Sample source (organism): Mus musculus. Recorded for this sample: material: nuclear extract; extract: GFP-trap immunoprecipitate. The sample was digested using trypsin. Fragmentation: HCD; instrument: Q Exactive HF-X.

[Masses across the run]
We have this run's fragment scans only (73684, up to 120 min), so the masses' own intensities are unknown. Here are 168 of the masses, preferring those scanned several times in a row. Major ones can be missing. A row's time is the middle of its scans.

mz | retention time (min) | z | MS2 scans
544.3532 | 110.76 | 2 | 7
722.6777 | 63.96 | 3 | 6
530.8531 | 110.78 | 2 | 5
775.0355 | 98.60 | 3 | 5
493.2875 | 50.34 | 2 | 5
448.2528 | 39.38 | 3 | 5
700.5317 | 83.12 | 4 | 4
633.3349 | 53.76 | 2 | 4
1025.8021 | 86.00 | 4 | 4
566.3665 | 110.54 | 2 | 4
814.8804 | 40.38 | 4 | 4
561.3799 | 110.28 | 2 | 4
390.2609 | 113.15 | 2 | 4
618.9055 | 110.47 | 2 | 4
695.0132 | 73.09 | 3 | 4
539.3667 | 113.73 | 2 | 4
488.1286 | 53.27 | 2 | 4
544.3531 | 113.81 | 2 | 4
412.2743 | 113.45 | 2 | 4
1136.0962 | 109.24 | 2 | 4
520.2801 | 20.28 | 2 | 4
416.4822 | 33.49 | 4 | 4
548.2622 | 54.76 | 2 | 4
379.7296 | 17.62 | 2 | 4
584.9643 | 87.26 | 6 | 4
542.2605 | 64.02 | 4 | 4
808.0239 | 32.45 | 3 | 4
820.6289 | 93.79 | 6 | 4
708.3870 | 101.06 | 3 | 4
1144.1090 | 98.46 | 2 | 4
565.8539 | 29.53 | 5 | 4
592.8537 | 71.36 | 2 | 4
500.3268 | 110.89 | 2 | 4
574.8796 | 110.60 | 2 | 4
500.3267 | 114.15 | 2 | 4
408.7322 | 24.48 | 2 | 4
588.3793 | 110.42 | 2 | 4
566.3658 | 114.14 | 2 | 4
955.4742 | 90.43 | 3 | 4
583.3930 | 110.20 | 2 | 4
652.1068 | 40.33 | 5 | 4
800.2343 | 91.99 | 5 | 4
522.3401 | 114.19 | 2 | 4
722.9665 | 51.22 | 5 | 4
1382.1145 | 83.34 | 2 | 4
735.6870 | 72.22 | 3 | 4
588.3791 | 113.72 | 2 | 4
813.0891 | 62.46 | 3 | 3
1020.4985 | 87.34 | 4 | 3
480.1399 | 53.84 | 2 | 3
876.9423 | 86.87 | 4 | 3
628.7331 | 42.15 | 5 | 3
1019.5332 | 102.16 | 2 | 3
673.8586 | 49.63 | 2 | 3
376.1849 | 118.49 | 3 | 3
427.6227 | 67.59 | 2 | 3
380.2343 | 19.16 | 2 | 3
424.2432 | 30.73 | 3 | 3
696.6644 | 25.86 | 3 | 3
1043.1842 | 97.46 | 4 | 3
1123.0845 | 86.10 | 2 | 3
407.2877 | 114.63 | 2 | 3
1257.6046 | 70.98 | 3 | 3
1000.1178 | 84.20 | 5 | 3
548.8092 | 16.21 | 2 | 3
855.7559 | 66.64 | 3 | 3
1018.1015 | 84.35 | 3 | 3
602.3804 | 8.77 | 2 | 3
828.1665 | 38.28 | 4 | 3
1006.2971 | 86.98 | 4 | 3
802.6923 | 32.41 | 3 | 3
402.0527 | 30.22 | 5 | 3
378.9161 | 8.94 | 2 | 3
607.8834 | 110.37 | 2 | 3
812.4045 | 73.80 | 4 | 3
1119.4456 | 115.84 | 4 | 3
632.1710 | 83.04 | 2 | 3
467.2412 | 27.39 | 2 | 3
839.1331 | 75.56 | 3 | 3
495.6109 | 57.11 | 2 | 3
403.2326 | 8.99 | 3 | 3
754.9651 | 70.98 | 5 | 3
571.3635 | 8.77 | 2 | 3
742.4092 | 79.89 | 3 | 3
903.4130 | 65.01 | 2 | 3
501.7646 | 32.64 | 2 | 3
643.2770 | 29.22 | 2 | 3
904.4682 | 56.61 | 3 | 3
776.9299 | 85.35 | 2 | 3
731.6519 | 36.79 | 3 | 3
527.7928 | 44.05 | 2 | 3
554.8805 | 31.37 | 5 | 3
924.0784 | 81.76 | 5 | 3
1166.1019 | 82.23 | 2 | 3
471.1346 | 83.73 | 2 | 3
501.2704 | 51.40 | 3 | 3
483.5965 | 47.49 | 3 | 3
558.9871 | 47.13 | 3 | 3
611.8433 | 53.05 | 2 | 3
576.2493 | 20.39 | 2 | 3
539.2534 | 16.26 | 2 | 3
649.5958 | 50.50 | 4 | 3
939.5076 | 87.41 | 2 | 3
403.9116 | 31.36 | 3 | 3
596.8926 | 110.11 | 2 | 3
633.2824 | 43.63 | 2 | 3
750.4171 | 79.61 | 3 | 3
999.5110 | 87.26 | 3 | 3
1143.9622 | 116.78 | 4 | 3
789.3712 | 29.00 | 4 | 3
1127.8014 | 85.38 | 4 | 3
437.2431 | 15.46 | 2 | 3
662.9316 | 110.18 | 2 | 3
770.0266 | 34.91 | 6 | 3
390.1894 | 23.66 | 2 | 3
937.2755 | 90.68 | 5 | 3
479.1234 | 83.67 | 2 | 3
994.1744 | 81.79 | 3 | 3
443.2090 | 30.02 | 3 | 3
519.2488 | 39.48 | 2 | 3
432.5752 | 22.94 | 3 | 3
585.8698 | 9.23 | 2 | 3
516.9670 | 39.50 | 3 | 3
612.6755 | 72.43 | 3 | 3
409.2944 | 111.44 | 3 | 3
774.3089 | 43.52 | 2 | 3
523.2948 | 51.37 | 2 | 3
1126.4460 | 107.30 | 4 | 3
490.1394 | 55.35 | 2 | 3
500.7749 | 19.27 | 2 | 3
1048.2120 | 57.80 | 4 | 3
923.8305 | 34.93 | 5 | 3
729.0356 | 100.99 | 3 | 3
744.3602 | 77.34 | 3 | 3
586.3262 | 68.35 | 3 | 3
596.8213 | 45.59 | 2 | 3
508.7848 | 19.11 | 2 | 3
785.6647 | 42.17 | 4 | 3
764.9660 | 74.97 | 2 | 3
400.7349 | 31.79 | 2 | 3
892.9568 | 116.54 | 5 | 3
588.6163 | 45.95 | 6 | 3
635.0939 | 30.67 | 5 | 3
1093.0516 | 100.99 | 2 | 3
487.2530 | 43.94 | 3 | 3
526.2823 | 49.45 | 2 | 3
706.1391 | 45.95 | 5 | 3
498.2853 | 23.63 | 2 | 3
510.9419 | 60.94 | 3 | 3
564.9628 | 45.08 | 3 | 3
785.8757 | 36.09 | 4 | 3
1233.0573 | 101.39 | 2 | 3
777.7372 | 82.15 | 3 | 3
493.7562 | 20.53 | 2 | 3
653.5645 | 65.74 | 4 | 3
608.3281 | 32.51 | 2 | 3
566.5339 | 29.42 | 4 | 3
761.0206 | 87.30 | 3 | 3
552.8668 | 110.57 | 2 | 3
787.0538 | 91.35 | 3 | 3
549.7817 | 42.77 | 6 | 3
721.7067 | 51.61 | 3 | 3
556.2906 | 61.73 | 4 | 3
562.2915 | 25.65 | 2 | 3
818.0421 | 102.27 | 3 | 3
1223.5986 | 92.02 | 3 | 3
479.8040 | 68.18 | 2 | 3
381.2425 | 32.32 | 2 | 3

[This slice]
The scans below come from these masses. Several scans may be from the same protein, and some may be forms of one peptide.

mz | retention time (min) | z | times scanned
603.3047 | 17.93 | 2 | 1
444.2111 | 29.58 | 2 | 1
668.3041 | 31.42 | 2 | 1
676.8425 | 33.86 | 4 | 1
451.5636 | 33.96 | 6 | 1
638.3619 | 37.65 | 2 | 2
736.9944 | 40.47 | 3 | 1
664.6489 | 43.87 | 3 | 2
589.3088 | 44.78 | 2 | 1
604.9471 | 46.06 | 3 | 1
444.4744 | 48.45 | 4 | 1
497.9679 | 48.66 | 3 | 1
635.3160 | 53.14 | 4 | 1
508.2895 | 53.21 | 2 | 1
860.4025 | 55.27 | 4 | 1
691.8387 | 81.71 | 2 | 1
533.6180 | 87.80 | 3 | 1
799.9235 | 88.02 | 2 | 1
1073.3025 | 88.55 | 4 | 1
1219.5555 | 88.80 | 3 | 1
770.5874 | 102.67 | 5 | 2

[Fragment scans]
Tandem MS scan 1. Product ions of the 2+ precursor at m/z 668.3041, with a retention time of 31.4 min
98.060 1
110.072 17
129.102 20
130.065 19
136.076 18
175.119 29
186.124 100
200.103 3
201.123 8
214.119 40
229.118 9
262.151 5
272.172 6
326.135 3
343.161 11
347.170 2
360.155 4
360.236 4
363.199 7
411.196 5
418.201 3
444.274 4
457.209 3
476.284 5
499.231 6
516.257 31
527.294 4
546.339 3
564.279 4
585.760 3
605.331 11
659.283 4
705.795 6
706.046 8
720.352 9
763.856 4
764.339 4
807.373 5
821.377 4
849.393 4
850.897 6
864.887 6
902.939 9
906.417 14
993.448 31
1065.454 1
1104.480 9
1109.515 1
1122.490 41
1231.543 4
Peak labels:
mz,ion
175.119,y1
186.124,a2
201.123,internal-VE-CO
214.119,b2
229.118,internal-VE
262.151,y2
326.135,b3-NH3
343.161,b3
363.199,y3
476.284,y4
605.331,y5
720.352,y6
849.393,y7
906.417,y8
993.448,y9
1104.480,y10-H2O
1122.490,y10
Potential peptides:
  NVESGEDELTSR (confidence 99%)

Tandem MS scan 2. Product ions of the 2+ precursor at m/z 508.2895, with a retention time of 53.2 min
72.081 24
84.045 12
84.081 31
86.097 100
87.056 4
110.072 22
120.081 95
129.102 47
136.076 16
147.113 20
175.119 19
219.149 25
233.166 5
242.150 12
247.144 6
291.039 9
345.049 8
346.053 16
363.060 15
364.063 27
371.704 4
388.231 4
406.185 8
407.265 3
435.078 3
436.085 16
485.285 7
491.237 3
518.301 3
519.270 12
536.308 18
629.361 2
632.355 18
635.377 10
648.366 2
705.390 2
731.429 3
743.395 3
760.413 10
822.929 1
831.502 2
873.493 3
Peak labels:
mz,ion
84.045,Q-NH3 immonium
86.097,L/I immonium
175.119,y1
406.185,y3
519.270,y4
632.355,y5
743.395,y6-NH3
760.413,y6
873.493,y7
Potential peptides:
  AALQLLCQR (confidence 99%)

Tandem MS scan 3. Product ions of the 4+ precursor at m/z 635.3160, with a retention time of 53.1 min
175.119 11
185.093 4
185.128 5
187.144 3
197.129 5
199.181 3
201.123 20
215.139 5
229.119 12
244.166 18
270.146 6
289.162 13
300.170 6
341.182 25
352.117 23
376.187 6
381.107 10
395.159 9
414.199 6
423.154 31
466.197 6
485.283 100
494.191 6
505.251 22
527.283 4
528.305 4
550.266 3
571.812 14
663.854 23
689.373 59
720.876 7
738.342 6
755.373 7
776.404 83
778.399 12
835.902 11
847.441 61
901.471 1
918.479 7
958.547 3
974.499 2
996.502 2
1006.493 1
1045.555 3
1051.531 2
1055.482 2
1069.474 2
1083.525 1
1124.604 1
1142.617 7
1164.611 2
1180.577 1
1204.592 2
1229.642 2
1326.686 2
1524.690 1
Peak labels:
mz,ion
201.123,a2
229.119,b2
414.199,b4
527.283,b5
571.812,y10^2
663.854,y12^2
720.876,y13^2
738.342,b7-NH3
755.373,b7
778.399,y14^2
835.902,y15^2
1006.493,y18^2
1045.555,y9
1124.604,y10-H2O
1142.617,y10
1229.642,y11
Potential peptides:
  VENALNNLDDNPSPGDRQSLLEK (confidence 99%)

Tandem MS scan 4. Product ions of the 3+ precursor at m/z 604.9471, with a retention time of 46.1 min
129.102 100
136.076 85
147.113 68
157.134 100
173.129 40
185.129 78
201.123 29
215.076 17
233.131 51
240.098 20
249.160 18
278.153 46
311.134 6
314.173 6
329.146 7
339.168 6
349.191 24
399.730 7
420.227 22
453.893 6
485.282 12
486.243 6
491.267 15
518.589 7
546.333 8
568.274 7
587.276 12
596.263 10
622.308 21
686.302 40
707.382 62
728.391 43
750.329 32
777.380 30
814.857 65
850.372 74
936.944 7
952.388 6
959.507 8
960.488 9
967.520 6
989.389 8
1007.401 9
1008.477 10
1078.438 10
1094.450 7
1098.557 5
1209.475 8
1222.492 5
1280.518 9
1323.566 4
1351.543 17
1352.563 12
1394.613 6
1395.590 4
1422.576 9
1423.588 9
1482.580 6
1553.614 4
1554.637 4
Peak labels:
mz,ion
129.102,y1-H2O
136.076,Y immonium
147.113,y1
157.134,a2
185.129,b2
278.153,y2
311.134,internal-AEQ-H2O
314.173,b3
329.146,internal-AEQ
349.191,y3
420.227,y4
491.267,y5
596.263,b10^2
622.308,y6
686.302,y12^2
750.329,y13^2
814.857,y14^2
850.372,y15^2
Potential peptides:
  LAEQAERYDDMAAAMK (confidence 99%)

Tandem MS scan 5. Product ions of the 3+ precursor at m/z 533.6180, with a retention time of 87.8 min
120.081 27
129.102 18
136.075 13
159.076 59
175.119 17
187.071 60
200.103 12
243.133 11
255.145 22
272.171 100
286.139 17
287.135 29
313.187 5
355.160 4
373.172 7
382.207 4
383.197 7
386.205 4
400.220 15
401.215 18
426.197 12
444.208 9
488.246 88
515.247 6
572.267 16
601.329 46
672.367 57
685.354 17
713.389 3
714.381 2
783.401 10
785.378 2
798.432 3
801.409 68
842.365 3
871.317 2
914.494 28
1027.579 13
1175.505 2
Peak labels:
mz,ion
159.076,a2
175.119,y1
187.071,b2
200.103,internal-AQ
243.133,internal-LE
255.145,y2-NH3
272.171,y2
286.139,b3
287.135,internal-SAQ
313.187,internal-AQL
355.160,b4-H2O
373.172,b4
386.205,internal-VSAQ
400.220,internal-SAQL
401.215,y3
426.197,b5-H2O
444.208,b5
488.246,y4
572.267,b6
601.329,y5
672.367,y6
685.354,b7
783.401,y7-H2O
798.432,b8
801.409,y7
914.494,y8
1027.579,y9
Potential peptides:
  DAVSAQLLEALSEPR (confidence 99%)

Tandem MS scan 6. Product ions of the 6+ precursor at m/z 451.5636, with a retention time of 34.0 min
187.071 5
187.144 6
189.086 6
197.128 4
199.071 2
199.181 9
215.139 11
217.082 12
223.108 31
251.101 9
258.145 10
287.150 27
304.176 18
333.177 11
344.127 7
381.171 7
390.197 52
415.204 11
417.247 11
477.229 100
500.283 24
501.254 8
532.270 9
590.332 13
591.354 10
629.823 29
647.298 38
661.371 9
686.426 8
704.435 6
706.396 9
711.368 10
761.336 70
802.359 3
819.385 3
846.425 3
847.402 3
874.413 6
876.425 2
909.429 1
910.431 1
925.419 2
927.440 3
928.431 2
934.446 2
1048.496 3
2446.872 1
Peak labels:
mz,ion
223.108,a2
251.101,b2
500.283,y8^2
629.823,y11^2
706.396,y6
934.446,b8
1048.496,b9
Potential peptides:
  SYSEPEKINEVGLSGDHRPHPTVR (confidence 90%)
Probable co-eluting peptide: FRPMDNLSGGEK [z=3] - b2 304.176, y3 333.177, y4 390.197, y5 477.229, b4 532.270, b5 647.298, b6 761.336, y8 819.385

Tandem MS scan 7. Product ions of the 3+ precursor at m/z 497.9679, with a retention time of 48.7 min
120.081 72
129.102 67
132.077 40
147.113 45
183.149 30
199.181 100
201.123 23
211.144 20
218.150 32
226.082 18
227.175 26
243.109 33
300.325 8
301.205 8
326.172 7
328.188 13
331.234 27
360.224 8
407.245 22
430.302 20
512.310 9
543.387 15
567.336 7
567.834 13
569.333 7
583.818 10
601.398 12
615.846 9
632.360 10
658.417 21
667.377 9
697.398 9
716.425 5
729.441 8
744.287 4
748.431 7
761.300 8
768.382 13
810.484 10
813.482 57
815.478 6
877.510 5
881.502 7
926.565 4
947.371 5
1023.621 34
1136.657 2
Peak labels:
mz,ion
129.102,y1-H2O
147.113,y1
199.181,a2
227.175,b2
301.205,y5^2
326.172,internal-LPD
360.224,y3
407.245,y7^2
512.310,y9^2
567.336,y10-H2O^2
567.834,y10-NH3^2
601.398,y5
667.377,internal-PDLKNV
716.425,y6
813.482,y7
926.565,y8
1023.621,y9
Potential peptides:
  LINQPLPDLKNVK (confidence 99%)
Probable co-eluting peptide: WKDSDEADLVLAK [z=3] - y2 218.150, y3 331.234, y4 430.302, y5 543.387, y6 658.417, b8 947.371

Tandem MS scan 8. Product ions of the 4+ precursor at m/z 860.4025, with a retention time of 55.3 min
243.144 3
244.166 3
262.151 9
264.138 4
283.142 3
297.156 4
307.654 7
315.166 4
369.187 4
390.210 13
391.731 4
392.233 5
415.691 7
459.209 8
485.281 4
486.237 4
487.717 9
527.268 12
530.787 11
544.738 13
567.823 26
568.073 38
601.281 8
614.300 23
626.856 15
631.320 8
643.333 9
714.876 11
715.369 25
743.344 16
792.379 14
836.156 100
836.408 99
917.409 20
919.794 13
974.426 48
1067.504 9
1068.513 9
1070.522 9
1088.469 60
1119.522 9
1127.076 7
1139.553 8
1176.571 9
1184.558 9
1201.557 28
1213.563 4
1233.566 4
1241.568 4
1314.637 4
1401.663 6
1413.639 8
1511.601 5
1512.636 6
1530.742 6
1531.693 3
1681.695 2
Peak labels:
mz,ion
487.717,y8^2
544.738,y9^2
601.281,y10^2
974.426,y8
1088.469,y9
1201.557,y10
1413.639,y12-H2O
Potential peptides:
  LAEQAERYDDMAAAMKNVTELNEPLSN(deam)EER (confidence 40%)
  other (confidence 60%)

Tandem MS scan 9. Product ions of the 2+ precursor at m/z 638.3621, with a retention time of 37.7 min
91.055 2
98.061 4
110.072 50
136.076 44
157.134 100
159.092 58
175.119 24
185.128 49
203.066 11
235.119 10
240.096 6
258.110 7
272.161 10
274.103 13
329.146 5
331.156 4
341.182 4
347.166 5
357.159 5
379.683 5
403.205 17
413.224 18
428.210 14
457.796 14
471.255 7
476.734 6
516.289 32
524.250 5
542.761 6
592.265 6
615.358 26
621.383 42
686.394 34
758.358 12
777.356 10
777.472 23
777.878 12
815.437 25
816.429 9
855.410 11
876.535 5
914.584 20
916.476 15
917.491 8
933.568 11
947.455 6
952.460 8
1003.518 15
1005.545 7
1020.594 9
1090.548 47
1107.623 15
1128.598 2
Peak labels:
mz,ion
110.072,H immonium
175.119,y1
621.383,y5
777.472,y7
876.535,y8
933.568,y9
1020.594,y10
1107.623,y11
Potential peptides:
  APSSGVGVPHVLR (confidence 99%)
Probable co-eluting peptide: AISSTEAVLNNR [z=2] - b2 185.128, b3 272.161, y3 403.205, y4 516.289, y5 615.358, y6 686.394, y7 815.437, y9 1003.518, y10 1090.548

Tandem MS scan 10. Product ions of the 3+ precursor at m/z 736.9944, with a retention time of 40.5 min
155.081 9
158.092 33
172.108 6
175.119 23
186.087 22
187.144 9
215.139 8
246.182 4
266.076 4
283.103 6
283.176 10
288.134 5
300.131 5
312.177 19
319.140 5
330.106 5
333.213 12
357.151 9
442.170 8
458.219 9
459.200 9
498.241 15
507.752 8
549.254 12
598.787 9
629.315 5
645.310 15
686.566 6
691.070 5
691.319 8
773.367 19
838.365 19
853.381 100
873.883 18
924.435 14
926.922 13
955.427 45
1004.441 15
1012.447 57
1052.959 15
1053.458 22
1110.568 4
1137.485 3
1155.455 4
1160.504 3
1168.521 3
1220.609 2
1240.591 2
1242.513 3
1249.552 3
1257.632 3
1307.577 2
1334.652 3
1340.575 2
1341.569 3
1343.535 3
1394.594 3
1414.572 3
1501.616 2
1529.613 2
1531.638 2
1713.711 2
Peak labels:
mz,ion
158.092,a2
175.119,y1
186.087,b2
283.103,b3-NH3
300.131,b3
312.177,y2
319.140,internal-NGF
357.151,b4
498.241,y4
645.310,y5
773.367,y7
853.381,y14^2
926.922,y15^2
955.427,y16^2
1012.447,y17^2
1160.504,y10
1307.577,b11
Potential peptides:
  NANGFPYREEEEGAFGEHR (confidence 99%)

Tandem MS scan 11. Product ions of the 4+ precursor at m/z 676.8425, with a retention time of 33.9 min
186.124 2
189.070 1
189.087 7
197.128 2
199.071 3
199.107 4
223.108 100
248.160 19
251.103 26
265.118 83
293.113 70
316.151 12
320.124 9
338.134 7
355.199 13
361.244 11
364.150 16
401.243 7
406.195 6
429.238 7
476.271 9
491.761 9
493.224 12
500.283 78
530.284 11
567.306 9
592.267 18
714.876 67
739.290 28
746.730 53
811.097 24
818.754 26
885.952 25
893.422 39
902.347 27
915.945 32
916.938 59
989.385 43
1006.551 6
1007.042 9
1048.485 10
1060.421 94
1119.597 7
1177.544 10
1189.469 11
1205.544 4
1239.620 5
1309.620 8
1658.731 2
Same neutral mass as scan 6, in a different charge state and at about the same time. The peaks in common include scan 6's b2, b9 and y8^2.
Peak labels:
mz,ion
223.108,a2
251.103,b2
320.124,b3-H2O
338.134,b3
355.199,internal-PEK
500.283,y8^2
714.876,y13^2
746.730,y20^3
818.754,y22^3
885.952,y16^2
1006.551,y18^2
1048.485,b9
1119.597,y20^2
1177.544,b10
Potential peptides:
  SYSEPEKINEVGLSGDHRPHPTVR (confidence 90%)
Probable co-eluting peptide: YEASYDMSDSGK [z=2] - b2 293.113, b3 364.150, y4 406.195, y5 493.224, y7 739.290, y9 989.385, y10 1060.421, y11 1189.469

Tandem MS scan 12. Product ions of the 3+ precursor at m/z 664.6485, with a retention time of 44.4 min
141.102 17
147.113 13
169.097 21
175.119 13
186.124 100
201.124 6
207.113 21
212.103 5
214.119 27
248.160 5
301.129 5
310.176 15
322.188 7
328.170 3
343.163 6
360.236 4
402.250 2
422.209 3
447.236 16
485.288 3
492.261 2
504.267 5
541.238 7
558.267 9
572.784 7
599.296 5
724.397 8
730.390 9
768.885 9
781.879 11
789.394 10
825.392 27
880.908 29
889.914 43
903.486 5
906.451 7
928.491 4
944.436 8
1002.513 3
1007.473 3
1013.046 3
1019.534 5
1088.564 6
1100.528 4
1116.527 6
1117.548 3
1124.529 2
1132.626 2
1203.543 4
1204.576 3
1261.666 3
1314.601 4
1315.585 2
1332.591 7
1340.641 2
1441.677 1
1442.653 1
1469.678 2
Compared with scan 1, this peptide measures about 656.33 Da heavier. Recurring here: that scan's b2 and b3. Moved by the same mass: that scan's y3 to 1019.534 (y8 here), y5 to 1261.666 (y10 here).
Peak labels:
mz,ion
147.113,y1
186.124,a2
214.119,b2
301.129,internal-HY
310.176,y2
343.163,b3
447.236,y3
781.879,y13^2
825.392,y14^2
880.908,y15-H2O^2
889.914,y15^2
1002.513,y8-NH3
1019.534,y8
1261.666,y10
Potential peptides:
  NVESGEDELTSRLDHYK (confidence 99%)

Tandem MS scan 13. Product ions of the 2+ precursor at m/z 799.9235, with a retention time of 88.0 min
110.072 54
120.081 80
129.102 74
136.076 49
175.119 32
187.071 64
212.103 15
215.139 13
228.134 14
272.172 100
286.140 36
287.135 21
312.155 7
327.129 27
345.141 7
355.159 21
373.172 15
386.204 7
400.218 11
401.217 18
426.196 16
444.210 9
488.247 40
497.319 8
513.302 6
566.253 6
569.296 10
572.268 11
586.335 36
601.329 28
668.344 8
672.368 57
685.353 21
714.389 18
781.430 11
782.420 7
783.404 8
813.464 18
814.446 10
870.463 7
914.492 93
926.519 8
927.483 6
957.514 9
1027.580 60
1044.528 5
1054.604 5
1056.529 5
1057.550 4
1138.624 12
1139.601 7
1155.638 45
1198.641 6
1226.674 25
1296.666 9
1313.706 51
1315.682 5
Same neutral mass as scan 5, in a different charge state and at about the same time. Shared peaks include that scan's y1, y2, y3, y4, y5, y6, y8 and y9.
Peak labels:
mz,ion
175.119,y1
187.071,b2
272.172,y2
286.140,b3
287.135,internal-SAQ
355.159,b4-H2O
373.172,b4
386.204,internal-VSAQ
400.218,internal-SAQL
401.217,y3
426.196,b5-H2O
444.210,b5
488.247,y4
572.268,b6
601.329,y5
672.368,y6
685.353,b7
783.404,y7-H2O
914.492,y8
927.483,b9
1027.580,y9
1155.638,y10
1198.641,b12
1226.674,y11
1313.706,y12
Potential peptides:
  DAVSAQLLEALSEPR (confidence 99%)

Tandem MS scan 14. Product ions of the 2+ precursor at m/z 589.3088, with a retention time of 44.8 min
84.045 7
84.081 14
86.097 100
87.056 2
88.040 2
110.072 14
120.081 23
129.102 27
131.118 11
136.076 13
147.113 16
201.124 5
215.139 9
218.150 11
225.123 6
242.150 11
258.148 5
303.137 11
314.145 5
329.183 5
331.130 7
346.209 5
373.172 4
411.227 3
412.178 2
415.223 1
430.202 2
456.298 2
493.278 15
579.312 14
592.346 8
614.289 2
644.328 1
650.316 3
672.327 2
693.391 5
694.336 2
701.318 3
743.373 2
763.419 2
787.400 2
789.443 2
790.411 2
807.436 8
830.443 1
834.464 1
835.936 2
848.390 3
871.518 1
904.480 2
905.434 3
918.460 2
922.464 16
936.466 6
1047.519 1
Peak labels:
mz,ion
84.045,E-H2O immonium
84.081,K-NH3 immonium
86.097,L/I immonium
88.040,D immonium
129.102,y1-H2O
136.076,Y immonium
147.113,y1
225.123,b2-NH3
242.150,b2
411.227,y3
579.312,y5
694.336,y6
790.411,y7-NH3
807.436,y7
918.460,y8-H2O
936.466,y8
1047.519,y9-NH3
Potential peptides:
  LQELDPATYK (confidence 99%)

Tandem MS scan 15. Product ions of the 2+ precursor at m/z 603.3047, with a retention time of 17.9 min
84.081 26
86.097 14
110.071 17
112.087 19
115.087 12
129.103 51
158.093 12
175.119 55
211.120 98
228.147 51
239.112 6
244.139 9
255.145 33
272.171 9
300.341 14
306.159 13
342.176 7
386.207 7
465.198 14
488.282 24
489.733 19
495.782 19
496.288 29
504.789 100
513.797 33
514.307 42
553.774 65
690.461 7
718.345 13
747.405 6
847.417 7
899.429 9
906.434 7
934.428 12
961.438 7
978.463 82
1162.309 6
Peak labels:
mz,ion
112.087,R-NH3 immonium
158.093,y1-NH3
175.119,y1
211.120,b2-NH3
228.147,b2
255.145,y2-NH3
272.171,y2
342.176,y3-NH3
489.733,y9^2
718.345,y7
847.417,b8
906.434,a9
934.428,b9
961.438,y9-NH3
978.463,y9
Potential peptides:
  ARPYGSSQSPR (confidence 99%)

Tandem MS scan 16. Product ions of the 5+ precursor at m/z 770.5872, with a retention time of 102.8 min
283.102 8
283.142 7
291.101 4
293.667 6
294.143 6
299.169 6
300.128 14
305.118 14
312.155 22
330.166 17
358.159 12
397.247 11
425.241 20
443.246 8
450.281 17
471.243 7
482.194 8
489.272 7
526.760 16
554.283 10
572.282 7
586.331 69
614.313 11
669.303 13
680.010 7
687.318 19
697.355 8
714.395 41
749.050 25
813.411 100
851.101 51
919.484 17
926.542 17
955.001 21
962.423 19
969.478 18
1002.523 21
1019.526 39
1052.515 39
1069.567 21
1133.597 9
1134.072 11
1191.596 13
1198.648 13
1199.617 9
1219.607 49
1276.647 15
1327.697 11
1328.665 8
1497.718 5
Peak labels:
mz,ion
299.169,internal-NAL
300.128,internal-ANN
312.155,b3-H2O
330.166,b3
358.159,internal-LED
425.241,b4-H2O
443.246,b4
450.281,y3
471.243,internal-LLED
526.760,y8^2
554.283,b5-H2O
669.303,b6-H2O
680.010,y17^3
687.318,b6
813.411,y13^2
851.101,y22^3
919.484,y15^2
955.001,y16^2
1019.526,y17^2
1052.515,y8
1219.607,y21^2
1497.718,y12
Potential peptides:
  ESLLEDIQANNALGDEVEAIVKDVCKPNEFDKFR (confidence 90%)

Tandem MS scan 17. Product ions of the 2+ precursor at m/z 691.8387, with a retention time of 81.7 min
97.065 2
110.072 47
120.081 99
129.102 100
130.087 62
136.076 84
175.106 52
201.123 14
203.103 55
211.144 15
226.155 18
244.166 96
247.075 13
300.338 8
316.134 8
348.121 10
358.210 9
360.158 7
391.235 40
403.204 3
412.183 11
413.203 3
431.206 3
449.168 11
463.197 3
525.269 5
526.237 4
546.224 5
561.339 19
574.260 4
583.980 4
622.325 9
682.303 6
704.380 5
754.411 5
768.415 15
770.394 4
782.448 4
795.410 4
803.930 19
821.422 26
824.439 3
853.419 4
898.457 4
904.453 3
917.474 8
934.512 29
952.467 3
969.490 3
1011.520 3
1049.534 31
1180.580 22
Peak labels:
mz,ion
120.081,F immonium
129.102,y1-H2O
130.087,y1-NH3
175.106,a2
203.103,b2
226.155,y2-H2O
244.166,y2
247.075,internal-MD
316.134,b3-H2O
348.121,internal-TMD
358.210,internal-IFP
360.158,internal-MDL
391.235,y3
449.168,b4
525.269,y9^2
561.339,y5
821.422,y7
917.474,y8-NH3
934.512,y8
1049.534,y9
1180.580,y10
Potential peptides:
  TTMDLMEGIFPK (confidence 99%)

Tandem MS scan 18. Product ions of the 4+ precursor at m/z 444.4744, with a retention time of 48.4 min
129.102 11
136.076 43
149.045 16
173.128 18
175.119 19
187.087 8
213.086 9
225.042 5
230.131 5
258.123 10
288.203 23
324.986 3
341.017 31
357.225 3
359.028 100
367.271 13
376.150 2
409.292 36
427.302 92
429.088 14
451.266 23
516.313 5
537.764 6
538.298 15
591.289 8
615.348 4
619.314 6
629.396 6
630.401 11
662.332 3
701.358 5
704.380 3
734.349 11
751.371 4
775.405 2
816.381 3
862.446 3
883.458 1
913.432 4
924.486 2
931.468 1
Peak labels:
mz,ion
136.076,Y immonium
173.128,a2
175.119,y1
288.203,y2
357.225,b3
376.150,internal-PDY
451.266,y3
537.764,b9^2
538.298,y4
619.314,b5
701.358,y5
734.349,b6
816.381,y6
862.446,b7
913.432,y7
Potential peptides:
  SLRFDDKPDYSYLR (confidence 99%)

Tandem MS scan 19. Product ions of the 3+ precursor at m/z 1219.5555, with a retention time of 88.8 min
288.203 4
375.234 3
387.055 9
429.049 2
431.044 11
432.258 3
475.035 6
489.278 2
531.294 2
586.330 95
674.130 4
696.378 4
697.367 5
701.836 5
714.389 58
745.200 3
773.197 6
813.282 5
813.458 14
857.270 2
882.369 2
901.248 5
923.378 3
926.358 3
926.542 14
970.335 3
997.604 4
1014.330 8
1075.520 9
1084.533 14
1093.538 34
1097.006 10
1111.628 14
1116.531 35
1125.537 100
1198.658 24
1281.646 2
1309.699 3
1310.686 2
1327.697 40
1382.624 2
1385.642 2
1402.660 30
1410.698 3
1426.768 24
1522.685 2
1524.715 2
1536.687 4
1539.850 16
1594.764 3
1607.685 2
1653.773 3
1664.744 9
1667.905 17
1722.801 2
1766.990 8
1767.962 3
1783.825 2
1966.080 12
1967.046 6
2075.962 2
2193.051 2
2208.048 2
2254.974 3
Peak labels:
mz,ion
531.294,b5
701.836,y12^2
1281.646,b11
1385.642,y12-NH3
1402.660,y12
1410.698,b12
1524.715,b13
1653.773,b14
2254.974,b19
Potential peptides:
  AFLQAILEHEEENEEEDEVPDDETLNQMIAR (confidence 60%)
  other (confidence 40%)

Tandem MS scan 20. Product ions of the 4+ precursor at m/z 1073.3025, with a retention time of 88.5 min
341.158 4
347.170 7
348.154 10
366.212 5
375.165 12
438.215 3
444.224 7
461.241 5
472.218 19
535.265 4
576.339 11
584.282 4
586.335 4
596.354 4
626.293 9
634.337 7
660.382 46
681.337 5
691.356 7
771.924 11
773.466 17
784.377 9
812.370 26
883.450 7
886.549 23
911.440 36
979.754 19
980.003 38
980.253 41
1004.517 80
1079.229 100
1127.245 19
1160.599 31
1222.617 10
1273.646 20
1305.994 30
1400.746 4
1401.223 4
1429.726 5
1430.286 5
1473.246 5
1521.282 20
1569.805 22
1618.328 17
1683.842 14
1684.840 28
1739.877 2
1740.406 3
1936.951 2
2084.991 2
Peak labels:
mz,ion
341.158,internal-PGW
347.170,a4
375.165,b4
438.215,internal-PPGW
444.224,a5
472.218,b5
535.265,internal-PPPGW
576.339,y9^2
584.282,internal-PGWVGS
626.293,b7
634.337,internal-PPPGWV
660.382,y5
771.924,y12^2
773.466,y6
784.377,a8
812.370,b8
883.450,a9
886.549,y7
911.440,b9
1079.229,y28^3
1127.245,y30^3
1273.646,y34^3
1305.994,y35^3
1400.746,y23^2
1521.282,y26^2
1569.805,y27^2
1618.328,y28^2
1739.877,y31^2
Potential peptides:
  YGGPPPGWVGSPPPSGSEVYIGRLPQDVYEHQLIPLFQR (confidence 90%)

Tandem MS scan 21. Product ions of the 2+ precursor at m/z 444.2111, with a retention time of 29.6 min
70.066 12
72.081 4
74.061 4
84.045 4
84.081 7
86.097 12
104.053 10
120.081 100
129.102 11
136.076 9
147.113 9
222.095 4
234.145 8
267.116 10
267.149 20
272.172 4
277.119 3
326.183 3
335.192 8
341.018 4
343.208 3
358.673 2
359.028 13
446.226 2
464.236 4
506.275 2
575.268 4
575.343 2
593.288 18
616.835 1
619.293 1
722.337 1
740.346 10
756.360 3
Peak labels:
mz,ion
74.061,T immonium
84.045,E-H2O immonium
84.081,K-NH3 immonium
120.081,F immonium
129.102,y1-H2O
147.113,y1
234.145,y2
267.149,a2
277.119,internal-FE
335.192,y3
446.226,y4-H2O
464.236,y4
575.268,y5-H2O
722.337,y6-H2O
740.346,y6
Potential peptides:
  FFEETSK (confidence 99%)

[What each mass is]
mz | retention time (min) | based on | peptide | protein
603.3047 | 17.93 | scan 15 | ARPYGSSQSPR | Mplkip
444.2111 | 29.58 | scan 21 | FFEETSK | Shroom2
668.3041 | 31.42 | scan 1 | NVESGEDELTSR | Pgam5
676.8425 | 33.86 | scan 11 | SYSEPEKINEVGLSGDHRPHPTVR | Shroom2
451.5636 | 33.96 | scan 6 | SYSEPEKINEVGLSGDHRPHPTVR | Shroom2
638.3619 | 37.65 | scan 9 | APSSGVGVPHVLR | Shroom2
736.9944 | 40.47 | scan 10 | NANGFPYREEEEGAFGEHR | Map2
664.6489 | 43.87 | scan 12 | NVESGEDELTSRLDHYK | Pgam5
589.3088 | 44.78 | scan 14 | LQELDPATYK | Ankrd12
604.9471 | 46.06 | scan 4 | LAEQAERYDDMAAAMK | Ywhag (or a close relative)
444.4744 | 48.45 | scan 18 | SLRFDDKPDYSYLR | Csnk1d (or a close relative)
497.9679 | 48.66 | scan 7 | LINQPLPDLKNVK | Map2
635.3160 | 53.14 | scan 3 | VENALNNLDDNPSPGDRQSLLEK | Shroom2
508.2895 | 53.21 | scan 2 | AALQLLCQR | Dnd1
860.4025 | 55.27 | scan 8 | LAEQAERYDDMAAAMKNVTELNEPLSN(deam)EER (only a guess) | Ywhag, if the peptide is right
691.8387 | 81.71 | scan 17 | TTMDLMEGIFPK | Shroom2
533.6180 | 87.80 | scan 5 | DAVSAQLLEALSEPR | Dnd1
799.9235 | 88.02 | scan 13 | DAVSAQLLEALSEPR | Dnd1
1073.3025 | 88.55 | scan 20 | YGGPPPGWVGSPPPSGSEVYIGRLPQDVYEHQLIPLFQR | Dnd1
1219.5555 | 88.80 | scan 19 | AFLQAILEHEEENEEEDEVPDDETLNQMIAR (uncertain) | Smarca2, if the peptide is right
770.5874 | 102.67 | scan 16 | ESLLEDIQANNALGDEVEAIVKDVCKPNEFDKFR | Shroom2

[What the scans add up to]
- Scans 1 and 12: 2 peptides of Serine/threonine-protein phosphatase PGAM5, mitochondrial (Pgam5, Q8BX10). These scans cover residues 76-92 of its 288 residues.
- Scans 2, 5, 13 and 20: 3 peptides of Dead end protein homolog 1 (Dnd1, Q6VY05). These scans cover residues 42-80, 257-265 and 322-336 of its 352 residues.
- Scans 3, 6, 9, 11, 16, 17 and 21: 6 peptides of Protein Shroom2 (Shroom2, A2ALU4). These scans cover residues 769-781, 796-819, 834-840, 1210-1221, 1321-1354 and 1377-1399 of its 1481 residues.
- Scans 7 and 10: 2 peptides of Microtubule-associated protein 2 (Map2, P20357). These scans cover residues 44-62 and 1663-1675 of its 1828 residues.